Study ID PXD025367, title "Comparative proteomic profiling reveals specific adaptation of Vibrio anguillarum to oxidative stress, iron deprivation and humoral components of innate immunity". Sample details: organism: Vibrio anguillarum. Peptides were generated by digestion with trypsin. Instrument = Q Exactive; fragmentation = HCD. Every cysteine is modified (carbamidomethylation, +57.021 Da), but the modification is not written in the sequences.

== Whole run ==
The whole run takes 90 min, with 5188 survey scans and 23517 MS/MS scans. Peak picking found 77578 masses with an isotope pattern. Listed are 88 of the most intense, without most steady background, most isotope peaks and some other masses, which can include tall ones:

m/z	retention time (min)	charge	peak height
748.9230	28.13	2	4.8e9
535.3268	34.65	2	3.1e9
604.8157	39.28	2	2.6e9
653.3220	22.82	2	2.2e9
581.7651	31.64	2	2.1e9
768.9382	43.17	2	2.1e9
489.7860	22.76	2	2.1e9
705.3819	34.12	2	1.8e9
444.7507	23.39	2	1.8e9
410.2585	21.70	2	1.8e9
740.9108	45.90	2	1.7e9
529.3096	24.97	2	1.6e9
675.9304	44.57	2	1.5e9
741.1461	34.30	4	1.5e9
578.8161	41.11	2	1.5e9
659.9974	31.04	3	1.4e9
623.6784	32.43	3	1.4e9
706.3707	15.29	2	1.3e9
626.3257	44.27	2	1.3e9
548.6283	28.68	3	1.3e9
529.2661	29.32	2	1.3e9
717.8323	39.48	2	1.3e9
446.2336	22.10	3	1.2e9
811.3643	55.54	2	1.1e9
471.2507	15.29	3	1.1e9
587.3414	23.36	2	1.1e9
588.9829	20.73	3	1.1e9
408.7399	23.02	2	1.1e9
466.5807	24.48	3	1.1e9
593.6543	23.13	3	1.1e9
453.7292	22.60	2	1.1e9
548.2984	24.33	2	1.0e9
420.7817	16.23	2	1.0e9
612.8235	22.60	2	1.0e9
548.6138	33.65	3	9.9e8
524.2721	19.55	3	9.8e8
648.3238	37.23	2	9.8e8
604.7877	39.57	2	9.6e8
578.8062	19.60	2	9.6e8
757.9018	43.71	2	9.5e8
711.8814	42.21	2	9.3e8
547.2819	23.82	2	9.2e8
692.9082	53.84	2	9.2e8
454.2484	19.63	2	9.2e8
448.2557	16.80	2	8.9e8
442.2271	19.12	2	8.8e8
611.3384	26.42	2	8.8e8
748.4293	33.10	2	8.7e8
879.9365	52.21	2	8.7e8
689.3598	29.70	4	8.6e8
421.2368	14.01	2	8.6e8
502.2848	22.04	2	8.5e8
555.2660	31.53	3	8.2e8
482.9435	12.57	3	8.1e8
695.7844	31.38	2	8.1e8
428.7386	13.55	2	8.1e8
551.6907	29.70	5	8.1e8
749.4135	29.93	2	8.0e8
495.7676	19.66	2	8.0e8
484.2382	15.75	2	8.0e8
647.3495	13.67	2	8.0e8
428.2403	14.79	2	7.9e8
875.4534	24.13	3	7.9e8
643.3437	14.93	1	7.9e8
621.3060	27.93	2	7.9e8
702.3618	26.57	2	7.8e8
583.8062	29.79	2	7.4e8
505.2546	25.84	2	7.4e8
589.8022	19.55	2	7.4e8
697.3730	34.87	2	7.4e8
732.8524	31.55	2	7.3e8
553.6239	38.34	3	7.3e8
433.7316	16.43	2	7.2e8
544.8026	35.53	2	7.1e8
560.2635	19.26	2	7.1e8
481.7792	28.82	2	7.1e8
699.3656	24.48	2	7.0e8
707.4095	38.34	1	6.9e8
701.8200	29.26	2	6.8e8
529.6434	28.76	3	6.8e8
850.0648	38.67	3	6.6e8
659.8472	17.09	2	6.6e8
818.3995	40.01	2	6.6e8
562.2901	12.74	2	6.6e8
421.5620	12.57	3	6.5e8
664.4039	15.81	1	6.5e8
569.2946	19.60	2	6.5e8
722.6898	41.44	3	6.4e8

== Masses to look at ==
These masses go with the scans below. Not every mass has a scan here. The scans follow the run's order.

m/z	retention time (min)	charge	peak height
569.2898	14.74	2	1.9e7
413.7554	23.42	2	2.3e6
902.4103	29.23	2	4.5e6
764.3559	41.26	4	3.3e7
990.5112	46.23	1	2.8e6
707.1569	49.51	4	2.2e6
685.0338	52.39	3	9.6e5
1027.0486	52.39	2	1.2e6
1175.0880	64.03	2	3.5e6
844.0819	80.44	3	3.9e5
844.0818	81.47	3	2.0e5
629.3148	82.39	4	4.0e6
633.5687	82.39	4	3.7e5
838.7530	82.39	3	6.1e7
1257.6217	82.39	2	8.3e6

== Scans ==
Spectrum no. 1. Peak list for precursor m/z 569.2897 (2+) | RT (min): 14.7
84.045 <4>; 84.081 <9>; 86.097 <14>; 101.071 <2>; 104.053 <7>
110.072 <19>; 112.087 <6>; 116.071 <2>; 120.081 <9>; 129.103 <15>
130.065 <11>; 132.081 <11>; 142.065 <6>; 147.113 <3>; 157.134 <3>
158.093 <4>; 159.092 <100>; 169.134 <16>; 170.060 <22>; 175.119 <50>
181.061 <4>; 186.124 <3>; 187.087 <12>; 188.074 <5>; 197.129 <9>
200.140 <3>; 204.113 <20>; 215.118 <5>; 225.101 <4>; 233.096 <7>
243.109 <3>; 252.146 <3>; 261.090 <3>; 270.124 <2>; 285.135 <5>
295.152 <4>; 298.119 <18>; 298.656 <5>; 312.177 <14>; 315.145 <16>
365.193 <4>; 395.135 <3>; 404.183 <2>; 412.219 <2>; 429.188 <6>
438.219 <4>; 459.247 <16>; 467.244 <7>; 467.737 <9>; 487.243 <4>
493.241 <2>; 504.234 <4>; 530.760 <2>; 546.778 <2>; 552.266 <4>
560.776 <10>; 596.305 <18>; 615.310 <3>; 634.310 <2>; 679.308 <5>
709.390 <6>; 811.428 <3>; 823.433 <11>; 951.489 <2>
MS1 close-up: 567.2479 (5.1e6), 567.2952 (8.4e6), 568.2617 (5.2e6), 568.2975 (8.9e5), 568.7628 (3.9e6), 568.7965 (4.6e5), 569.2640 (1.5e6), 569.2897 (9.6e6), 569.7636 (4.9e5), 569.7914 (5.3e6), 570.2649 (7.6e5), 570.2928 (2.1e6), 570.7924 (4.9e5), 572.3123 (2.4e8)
Possible peptides:
1. WQNIHFHR (99%)
Matched peaks: 84.045 = immonium Q-NH3 | 86.097 = immonium L/I | 101.071 = immonium Q | 110.072 = immonium H | 112.087 = immonium R-NH3 | 120.081 = immonium F | 158.093 = y1-NH3 | 159.092 = immonium W | 175.119 = y1 | 243.109 = internal QN | 285.135 = internal HF | 295.152 = y2-NH3 | 298.119 = b2-NH3 | 298.656 = y4^2 | 312.177 = y2 | 315.145 = b2 | 365.193 = internal NIH | 412.219 = y6^2 | 429.188 = b3 | 459.247 = y3 | 467.737 = y7-NH3^2 | 560.776 = parent-NH3^2 | 596.305 = y4 | 709.390 = y5 | 823.433 = y6 | 951.489 = y7

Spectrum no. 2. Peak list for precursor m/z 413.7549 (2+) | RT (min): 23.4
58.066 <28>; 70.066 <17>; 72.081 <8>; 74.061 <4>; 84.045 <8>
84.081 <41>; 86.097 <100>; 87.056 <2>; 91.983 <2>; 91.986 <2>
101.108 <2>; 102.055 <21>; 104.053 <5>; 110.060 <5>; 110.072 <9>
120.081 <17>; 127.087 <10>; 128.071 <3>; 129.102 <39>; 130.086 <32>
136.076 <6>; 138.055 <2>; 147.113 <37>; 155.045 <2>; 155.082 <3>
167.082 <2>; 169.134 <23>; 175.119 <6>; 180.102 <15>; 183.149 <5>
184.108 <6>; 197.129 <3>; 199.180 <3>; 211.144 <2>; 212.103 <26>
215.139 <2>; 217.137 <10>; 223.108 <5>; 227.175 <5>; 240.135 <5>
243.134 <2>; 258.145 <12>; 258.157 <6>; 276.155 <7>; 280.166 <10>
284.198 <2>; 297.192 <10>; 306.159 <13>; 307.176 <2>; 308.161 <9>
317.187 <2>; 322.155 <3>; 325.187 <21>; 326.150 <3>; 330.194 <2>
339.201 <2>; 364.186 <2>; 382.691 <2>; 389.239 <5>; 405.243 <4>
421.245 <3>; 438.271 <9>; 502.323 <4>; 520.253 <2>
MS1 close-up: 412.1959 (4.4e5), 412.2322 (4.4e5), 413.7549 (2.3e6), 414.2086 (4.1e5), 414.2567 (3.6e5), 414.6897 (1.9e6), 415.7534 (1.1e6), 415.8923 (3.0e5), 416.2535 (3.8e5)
Possible peptides:
1. [Carbamyl]-LPALLEK (45%)
2. [Carbamyl]-LPAIIEK (45%)
I/L variants: identical fragment masses.
Matched peaks for the first candidate: 70.066 = immonium P | 84.045 = immonium E-H2O | 84.081 = immonium K-NH3 | 86.097 = immonium L/I | 101.108 = immonium K | 102.055 = immonium E | 129.102 = a1 | 130.086 = y1-NH3 | 147.113 = y1 | 199.180 = internal LL-CO | 215.139 = internal LE-CO | 227.175 = internal LL | 243.134 = internal LE | 258.145 = y2-H2O | 276.155 = y2 | 297.192 = a3 | 307.176 = b3-H2O | 325.187 = b3 | 389.239 = y3 | 405.243 = parent-NH3^2 | 438.271 = b4 | 502.323 = y4

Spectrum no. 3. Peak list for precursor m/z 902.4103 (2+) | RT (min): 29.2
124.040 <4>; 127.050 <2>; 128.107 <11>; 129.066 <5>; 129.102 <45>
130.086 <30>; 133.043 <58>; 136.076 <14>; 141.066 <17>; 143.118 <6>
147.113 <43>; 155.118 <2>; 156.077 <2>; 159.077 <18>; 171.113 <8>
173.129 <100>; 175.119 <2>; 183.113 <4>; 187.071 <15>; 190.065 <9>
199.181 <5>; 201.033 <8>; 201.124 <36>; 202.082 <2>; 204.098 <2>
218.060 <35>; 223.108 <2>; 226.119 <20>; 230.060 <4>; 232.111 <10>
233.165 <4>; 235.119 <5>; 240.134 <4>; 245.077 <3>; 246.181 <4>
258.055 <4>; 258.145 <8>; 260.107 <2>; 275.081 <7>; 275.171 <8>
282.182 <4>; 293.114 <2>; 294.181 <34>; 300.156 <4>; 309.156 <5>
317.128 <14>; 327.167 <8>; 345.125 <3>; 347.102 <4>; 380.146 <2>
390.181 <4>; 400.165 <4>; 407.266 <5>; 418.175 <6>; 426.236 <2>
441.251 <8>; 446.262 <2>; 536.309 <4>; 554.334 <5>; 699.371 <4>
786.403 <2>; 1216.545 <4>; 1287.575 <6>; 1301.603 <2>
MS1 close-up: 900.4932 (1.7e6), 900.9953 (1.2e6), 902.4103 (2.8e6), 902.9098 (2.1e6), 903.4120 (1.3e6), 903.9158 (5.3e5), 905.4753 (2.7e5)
Possible peptides:
1. TVGCVAGDEETYEVFK (99%)
Matched peaks: 129.066 = internal AG | 129.102 = y1-H2O | 130.086 = y1-NH3 | 133.043 = immonium C(cam) | 136.076 = immonium Y | 143.118 = internal VA-CO | 147.113 = y1 | 171.113 = internal VA | 173.129 = a2 | 183.113 = b2-H2O | 190.065 = internal GC-CO | 201.124 = b2 | 218.060 = internal GC | 232.111 = internal CV-CO | 240.134 = b3-H2O | 245.077 = internal DE | 258.145 = b3 | 260.107 = internal CV | 293.114 = internal YE | 294.181 = y2 | 317.128 = internal VGC | 390.181 = a4 | 400.165 = b4-H2O | 418.175 = b4 | 786.403 = y6 | 1216.545 = y10 | 1287.575 = y11

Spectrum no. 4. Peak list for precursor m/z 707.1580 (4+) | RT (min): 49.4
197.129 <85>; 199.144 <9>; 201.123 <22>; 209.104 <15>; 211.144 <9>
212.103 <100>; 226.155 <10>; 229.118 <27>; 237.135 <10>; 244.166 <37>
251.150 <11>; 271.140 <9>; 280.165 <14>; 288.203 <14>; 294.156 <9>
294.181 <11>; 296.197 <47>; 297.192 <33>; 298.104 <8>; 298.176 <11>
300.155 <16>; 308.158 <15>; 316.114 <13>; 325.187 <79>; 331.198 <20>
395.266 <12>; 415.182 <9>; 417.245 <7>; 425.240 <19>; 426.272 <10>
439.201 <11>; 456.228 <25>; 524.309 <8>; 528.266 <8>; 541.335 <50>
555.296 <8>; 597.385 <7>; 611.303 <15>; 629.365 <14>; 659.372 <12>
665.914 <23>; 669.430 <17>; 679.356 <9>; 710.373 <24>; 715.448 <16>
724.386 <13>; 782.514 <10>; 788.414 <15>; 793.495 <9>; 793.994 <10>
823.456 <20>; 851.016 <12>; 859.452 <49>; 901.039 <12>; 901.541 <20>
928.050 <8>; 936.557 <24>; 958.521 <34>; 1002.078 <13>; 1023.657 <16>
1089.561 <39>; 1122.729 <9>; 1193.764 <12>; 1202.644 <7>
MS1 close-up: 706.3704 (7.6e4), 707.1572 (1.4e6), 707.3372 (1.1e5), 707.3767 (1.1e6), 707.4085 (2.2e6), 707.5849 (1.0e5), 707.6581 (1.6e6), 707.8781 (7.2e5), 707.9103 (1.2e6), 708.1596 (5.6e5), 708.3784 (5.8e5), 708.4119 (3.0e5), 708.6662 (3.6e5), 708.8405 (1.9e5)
Possible peptides:
1. VPVVEADLMATNGVVHAVGAIIKPLSPK (99%)
Matched peaks: 197.129 = b2 | 226.155 = y2-H2O | 244.166 = y2 | 271.140 = internal NGV | 280.165 = internal PLS-H2O | 296.197 = b3 | 298.104 = internal EAD-H2O | 298.176 = internal PLS | 300.155 = internal VEA | 316.114 = internal EAD | 331.198 = y3 | 395.266 = b4 | 415.182 = internal VEAD | 425.240 = internal PVVE | 426.272 = y4-H2O | 524.309 = b5 | 541.335 = y5 | 597.385 = y12^2 | 611.303 = internal PVVEAD | 665.914 = y13^2 | 669.430 = y6 | 710.373 = b7 | 715.448 = y14^2 | 782.514 = y7 | 793.495 = y16^2 | 793.994 = y16^2 iso1 | 823.456 = b8 | 901.039 = y18^2 | 901.541 = y18^2 iso1 | 928.050 = y19-NH3^2 | 936.557 = y19^2 | 1002.078 = y20^2 | 1023.657 = y10 | 1122.729 = y11 | 1193.764 = y12

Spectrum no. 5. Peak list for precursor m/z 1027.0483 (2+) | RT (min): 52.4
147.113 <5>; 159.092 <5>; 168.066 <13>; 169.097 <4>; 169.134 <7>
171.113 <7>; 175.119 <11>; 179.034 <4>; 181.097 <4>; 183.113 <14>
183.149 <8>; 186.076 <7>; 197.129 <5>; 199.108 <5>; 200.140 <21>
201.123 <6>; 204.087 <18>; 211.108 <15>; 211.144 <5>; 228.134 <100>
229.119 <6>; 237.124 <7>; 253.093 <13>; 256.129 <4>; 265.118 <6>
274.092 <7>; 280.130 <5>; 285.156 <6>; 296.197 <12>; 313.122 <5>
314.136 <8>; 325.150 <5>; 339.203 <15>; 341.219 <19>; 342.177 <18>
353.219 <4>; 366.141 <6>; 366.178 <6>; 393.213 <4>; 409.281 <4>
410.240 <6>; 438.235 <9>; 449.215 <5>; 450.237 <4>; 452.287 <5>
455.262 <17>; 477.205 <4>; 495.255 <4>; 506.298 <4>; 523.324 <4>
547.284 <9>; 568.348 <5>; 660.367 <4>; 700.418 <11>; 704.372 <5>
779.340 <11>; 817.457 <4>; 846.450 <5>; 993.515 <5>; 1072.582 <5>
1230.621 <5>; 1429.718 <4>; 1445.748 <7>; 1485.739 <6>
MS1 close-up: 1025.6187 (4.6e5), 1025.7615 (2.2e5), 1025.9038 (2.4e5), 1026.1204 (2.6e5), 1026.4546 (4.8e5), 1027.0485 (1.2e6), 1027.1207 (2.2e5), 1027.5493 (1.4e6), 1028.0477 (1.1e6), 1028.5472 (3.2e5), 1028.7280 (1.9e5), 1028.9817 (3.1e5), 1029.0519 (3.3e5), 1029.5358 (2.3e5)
Possible peptides:
1. INLNLGPTPIQIHDLTYM (90%)
Matched peaks: 200.140 = a2 | 211.108 = b2-NH3 | 228.134 = b2 | 256.129 = internal GPT | 285.156 = internal NLG | 313.122 = y2 | 339.203 = internal PIQ | 341.219 = b3 | 342.177 = internal NLN | 366.178 = internal IHD | 438.235 = b4-NH3 | 452.287 = internal PIQI | 455.262 = b4 | 568.348 = b5 | 704.372 = internal PIQIHD | 779.340 = y6 | 1230.621 = y10 | 1485.739 = y13

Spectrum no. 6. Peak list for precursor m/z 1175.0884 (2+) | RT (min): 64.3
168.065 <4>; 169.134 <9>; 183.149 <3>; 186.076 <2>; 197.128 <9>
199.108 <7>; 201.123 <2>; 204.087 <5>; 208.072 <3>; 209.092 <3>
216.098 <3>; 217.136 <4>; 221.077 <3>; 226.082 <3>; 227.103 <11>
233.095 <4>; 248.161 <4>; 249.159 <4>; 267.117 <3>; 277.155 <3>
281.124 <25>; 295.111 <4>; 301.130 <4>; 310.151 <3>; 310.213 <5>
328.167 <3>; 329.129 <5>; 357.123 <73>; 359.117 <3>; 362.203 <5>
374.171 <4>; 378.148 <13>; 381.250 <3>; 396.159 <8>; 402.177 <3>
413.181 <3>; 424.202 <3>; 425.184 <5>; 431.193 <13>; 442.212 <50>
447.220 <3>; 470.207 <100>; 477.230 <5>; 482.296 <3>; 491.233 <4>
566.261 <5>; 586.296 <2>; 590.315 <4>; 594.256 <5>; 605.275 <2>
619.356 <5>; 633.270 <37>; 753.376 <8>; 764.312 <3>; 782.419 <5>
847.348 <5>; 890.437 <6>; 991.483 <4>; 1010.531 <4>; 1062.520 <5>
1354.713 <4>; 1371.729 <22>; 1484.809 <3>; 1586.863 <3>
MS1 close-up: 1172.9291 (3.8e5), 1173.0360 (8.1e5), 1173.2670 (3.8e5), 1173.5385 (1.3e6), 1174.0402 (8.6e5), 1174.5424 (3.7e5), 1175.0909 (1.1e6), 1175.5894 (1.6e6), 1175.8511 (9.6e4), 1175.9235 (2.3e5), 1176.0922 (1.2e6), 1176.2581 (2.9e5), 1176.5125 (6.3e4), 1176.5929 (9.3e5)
Possible peptides: no confident match

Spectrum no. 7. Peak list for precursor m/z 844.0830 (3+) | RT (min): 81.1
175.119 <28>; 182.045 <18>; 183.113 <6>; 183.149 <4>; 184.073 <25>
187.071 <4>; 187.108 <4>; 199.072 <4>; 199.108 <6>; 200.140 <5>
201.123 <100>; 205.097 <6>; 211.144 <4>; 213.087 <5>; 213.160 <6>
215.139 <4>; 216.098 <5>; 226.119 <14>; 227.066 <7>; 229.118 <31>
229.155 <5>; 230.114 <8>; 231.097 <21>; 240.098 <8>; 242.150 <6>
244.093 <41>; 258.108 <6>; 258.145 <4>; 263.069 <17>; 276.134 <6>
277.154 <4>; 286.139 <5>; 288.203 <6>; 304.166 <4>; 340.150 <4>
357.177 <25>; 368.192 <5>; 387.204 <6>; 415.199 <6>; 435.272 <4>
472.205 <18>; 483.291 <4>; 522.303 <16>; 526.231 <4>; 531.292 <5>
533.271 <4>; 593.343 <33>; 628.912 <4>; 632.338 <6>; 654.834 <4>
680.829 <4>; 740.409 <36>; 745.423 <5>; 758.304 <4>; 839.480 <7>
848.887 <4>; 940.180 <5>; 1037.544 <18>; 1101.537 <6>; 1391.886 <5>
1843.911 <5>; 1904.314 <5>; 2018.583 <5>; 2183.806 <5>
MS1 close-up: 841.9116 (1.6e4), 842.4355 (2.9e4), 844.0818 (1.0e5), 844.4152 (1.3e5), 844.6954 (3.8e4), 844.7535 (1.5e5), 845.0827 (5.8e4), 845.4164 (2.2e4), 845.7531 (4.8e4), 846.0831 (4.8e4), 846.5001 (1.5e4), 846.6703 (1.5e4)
Possible peptides:
1. DIQDLQFGVEQGVDM[Oxidation]VFASFIR (99%)
Matched peaks: 175.119 = y1 | 201.123 = a2 | 205.097 = internal FG | 216.098 = internal QD-CO | 229.118 = b2 | 230.114 = internal EQ-CO | 240.098 = internal EQ-H2O | 242.150 = internal IQ | 244.093 = internal QD | 258.108 = internal EQ | 263.069 = internal DM[Oxidation] | 276.134 = internal QF | 286.139 = internal GVE | 288.203 = y2 | 304.166 = internal FGV | 340.150 = b3-NH3 | 357.177 = b3 | 435.272 = y3 | 472.205 = b4 | 522.303 = y4 | 593.343 = y5 | 740.409 = y6 | 839.480 = y7 | 1037.544 = y9-CH4SO | 1101.537 = y9

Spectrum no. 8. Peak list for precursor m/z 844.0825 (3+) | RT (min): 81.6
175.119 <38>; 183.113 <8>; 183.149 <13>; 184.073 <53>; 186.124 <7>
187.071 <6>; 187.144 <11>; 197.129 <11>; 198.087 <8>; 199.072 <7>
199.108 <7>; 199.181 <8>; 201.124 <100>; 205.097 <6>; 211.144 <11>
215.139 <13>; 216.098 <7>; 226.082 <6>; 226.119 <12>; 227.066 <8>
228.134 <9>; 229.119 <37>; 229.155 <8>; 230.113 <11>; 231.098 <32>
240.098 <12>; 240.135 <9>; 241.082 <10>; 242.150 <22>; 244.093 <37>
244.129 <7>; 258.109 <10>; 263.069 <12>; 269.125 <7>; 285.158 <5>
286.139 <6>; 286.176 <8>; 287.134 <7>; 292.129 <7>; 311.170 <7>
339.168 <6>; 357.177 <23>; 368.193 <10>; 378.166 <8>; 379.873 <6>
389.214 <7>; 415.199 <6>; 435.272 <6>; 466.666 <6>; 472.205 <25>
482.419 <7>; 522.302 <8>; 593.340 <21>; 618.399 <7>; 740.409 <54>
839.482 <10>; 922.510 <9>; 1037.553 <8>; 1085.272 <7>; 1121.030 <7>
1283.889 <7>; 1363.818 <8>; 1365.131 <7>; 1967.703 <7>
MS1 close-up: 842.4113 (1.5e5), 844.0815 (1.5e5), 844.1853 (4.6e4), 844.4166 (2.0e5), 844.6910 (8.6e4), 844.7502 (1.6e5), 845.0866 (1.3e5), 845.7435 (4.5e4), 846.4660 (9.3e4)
The same precursor as scan 7 and at about the same time. The peaks in common include that scan's b3, b4, y1, y3, y4, y5, y6 and y7.
Possible peptides:
1. DIQDLQFGVEQGVDM[Oxidation]VFASFIR (90%)
Matched peaks: 175.119 = y1 | 201.124 = a2 | 229.119 = b2 | 285.158 = internal QGV | 286.139 = internal GVE | 339.168 = b3-H2O | 357.177 = b3 | 435.272 = y3 | 472.205 = b4 | 522.302 = y4 | 593.340 = y5 | 740.409 = y6 | 839.482 = y7 | 922.510 = y8-CH4SO

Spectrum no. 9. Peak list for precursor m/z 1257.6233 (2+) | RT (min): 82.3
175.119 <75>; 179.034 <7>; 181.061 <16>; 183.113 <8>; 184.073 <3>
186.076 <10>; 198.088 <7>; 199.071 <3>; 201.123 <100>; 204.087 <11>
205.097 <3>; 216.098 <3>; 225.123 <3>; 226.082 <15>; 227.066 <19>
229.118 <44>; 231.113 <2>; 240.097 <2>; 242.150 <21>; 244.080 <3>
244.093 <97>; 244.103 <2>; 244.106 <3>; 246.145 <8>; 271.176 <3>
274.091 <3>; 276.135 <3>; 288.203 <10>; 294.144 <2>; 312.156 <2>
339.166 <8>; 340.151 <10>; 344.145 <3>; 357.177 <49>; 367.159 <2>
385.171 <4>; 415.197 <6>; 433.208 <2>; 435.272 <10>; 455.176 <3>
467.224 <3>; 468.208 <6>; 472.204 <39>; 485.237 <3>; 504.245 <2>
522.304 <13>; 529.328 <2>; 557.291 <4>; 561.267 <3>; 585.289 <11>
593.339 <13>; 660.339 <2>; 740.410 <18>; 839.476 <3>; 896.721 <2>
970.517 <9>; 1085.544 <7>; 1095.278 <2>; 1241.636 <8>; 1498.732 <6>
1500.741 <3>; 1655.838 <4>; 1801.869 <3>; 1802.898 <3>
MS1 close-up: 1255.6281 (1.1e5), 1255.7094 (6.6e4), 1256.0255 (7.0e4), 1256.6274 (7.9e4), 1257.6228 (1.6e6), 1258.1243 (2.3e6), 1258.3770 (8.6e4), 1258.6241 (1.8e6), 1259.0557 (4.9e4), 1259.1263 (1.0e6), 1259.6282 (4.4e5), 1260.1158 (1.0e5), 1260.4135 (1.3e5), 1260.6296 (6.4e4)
Compared with scan 8, this peptide measures about 15.99 Da lighter. Recurring here: scan 8's b3, b4, y1, y3, y4, y5, y6 and y7.
Possible peptides:
1. DIQDLQFGVEQGVDMVFASFIR (99%)
Matched peaks: 175.119 = y1 | 201.123 = a2 | 205.097 = internal FG | 216.098 = internal QD-CO | 229.118 = b2 | 242.150 = internal IQ | 244.093 = internal QD | 271.176 = y2-NH3 | 276.135 = internal QF | 288.203 = y2 | 339.166 = b3-H2O | 340.151 = b3-NH3 | 357.177 = b3 | 433.208 = internal FGVE | 435.272 = y3 | 455.176 = b4-NH3 | 472.204 = b4 | 485.237 = internal QDLQ | 504.245 = internal DLQF | 522.304 = y4 | 557.291 = a5 | 585.289 = b5 | 593.339 = y5 | 740.410 = y6 | 839.476 = y7 | 970.517 = y8 | 1085.544 = y9 | 1241.636 = y11 | 1498.732 = y13

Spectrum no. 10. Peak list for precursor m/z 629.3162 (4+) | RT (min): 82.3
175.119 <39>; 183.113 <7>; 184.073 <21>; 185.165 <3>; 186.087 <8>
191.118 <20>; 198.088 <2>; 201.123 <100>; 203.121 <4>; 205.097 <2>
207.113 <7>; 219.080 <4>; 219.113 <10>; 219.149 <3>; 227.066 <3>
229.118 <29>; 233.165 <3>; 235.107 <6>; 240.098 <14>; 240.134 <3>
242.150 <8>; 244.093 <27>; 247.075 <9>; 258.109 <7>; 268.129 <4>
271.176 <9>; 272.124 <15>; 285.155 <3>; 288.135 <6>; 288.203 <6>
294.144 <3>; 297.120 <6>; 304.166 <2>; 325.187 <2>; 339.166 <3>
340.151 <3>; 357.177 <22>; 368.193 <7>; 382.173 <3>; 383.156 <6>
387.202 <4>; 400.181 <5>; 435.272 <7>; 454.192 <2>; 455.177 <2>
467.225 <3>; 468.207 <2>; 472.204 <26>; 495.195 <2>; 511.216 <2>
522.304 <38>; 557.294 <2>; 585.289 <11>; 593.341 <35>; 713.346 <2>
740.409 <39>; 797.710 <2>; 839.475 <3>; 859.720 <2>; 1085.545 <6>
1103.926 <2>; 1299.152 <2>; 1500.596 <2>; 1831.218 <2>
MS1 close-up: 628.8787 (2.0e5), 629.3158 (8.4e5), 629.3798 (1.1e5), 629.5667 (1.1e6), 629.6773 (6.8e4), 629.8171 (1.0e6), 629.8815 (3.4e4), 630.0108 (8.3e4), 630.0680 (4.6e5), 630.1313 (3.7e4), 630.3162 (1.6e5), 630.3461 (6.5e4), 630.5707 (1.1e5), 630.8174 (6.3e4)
The same neutral mass as scan 9, in a different charge state and at about the same time. The peaks in common include that scan's y1, y2, y3, y4, y5, y6, y7 and y9.
Possible peptides:
1. DIQDLQFGVEQGVDMVFASFIR (99%)
Matched peaks: 175.119 = y1 | 186.087 = internal QG | 191.118 = internal FA-CO | 201.123 = a2 | 205.097 = internal FG | 207.113 = internal SF-CO | 219.080 = internal DM-CO | 219.113 = internal FA | 229.118 = b2 | 235.107 = internal SF | 240.098 = internal EQ-H2O | 242.150 = internal IQ | 244.093 = internal QD | 247.075 = internal DM | 258.109 = internal EQ | 271.176 = y2-NH3 | 272.124 = internal GVD | 285.155 = internal QGV | 288.203 = y2 | 304.166 = internal FGV | 339.166 = b3-H2O | 340.151 = b3-NH3 | 357.177 = b3 | 400.181 = internal QGVD | 435.272 = y3 | 454.192 = b4-H2O | 455.177 = b4-NH3 | 472.204 = b4 | 522.304 = y4 | 557.294 = a5 | 585.289 = b5 | 593.341 = y5 | 713.346 = b6 | 740.409 = y6 | 839.475 = y7 | 1085.545 = y9

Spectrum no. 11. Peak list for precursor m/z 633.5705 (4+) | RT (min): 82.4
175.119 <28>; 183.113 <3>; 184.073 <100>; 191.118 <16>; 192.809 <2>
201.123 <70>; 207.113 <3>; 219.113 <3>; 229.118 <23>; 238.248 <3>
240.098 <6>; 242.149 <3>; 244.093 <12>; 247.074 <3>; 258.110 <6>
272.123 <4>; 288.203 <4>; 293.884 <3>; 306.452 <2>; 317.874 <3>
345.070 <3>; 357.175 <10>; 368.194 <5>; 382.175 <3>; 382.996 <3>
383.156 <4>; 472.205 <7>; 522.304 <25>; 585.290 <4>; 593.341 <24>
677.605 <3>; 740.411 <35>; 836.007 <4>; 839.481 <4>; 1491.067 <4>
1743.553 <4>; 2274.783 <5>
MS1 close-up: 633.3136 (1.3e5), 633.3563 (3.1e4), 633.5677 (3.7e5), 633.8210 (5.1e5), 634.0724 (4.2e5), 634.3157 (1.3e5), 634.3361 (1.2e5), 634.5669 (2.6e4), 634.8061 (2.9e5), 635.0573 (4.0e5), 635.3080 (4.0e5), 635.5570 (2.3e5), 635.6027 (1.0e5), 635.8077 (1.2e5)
Possible peptides:
1. DIQDLQFGVEQGVDM[Oxidation]VFASFIR picked at isotope +1 (85%)
Matched peaks: 175.119 = y1 | 191.118 = internal FA-CO | 201.123 = a2 | 219.113 = internal FA | 229.118 = b2 | 240.098 = internal EQ-H2O | 242.149 = internal IQ | 244.093 = internal QD | 258.110 = internal EQ | 272.123 = internal GVD | 288.203 = y2 | 357.175 = b3 | 472.205 = b4 | 522.304 = y4 | 585.290 = b5 | 593.341 = y5 | 740.411 = y6 | 839.481 = y7

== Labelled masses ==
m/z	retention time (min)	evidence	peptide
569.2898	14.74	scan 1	WQNIHFHR
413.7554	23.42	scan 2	[Carbamyl]-LPALLEK (I or L uncertain)
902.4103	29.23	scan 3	TVGCVAGDEETYEVFK
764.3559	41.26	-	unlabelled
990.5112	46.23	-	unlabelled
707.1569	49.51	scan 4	VPVVEADLMATNGVVHAVGAIIKPLSPK
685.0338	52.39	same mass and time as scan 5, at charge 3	INLNLGPTPIQIHDLTYM
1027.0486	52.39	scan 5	INLNLGPTPIQIHDLTYM
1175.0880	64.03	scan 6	unlabelled
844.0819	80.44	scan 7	DIQDLQFGVEQGVDM[Oxidation]VFASFIR
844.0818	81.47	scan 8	DIQDLQFGVEQGVDM[Oxidation]VFASFIR
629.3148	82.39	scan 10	DIQDLQFGVEQGVDMVFASFIR
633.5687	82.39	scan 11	DIQDLQFGVEQGVDM[Oxidation]VFASFIR picked at isotope +1
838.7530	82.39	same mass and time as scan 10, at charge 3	DIQDLQFGVEQGVDMVFASFIR
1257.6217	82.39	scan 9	DIQDLQFGVEQGVDMVFASFIR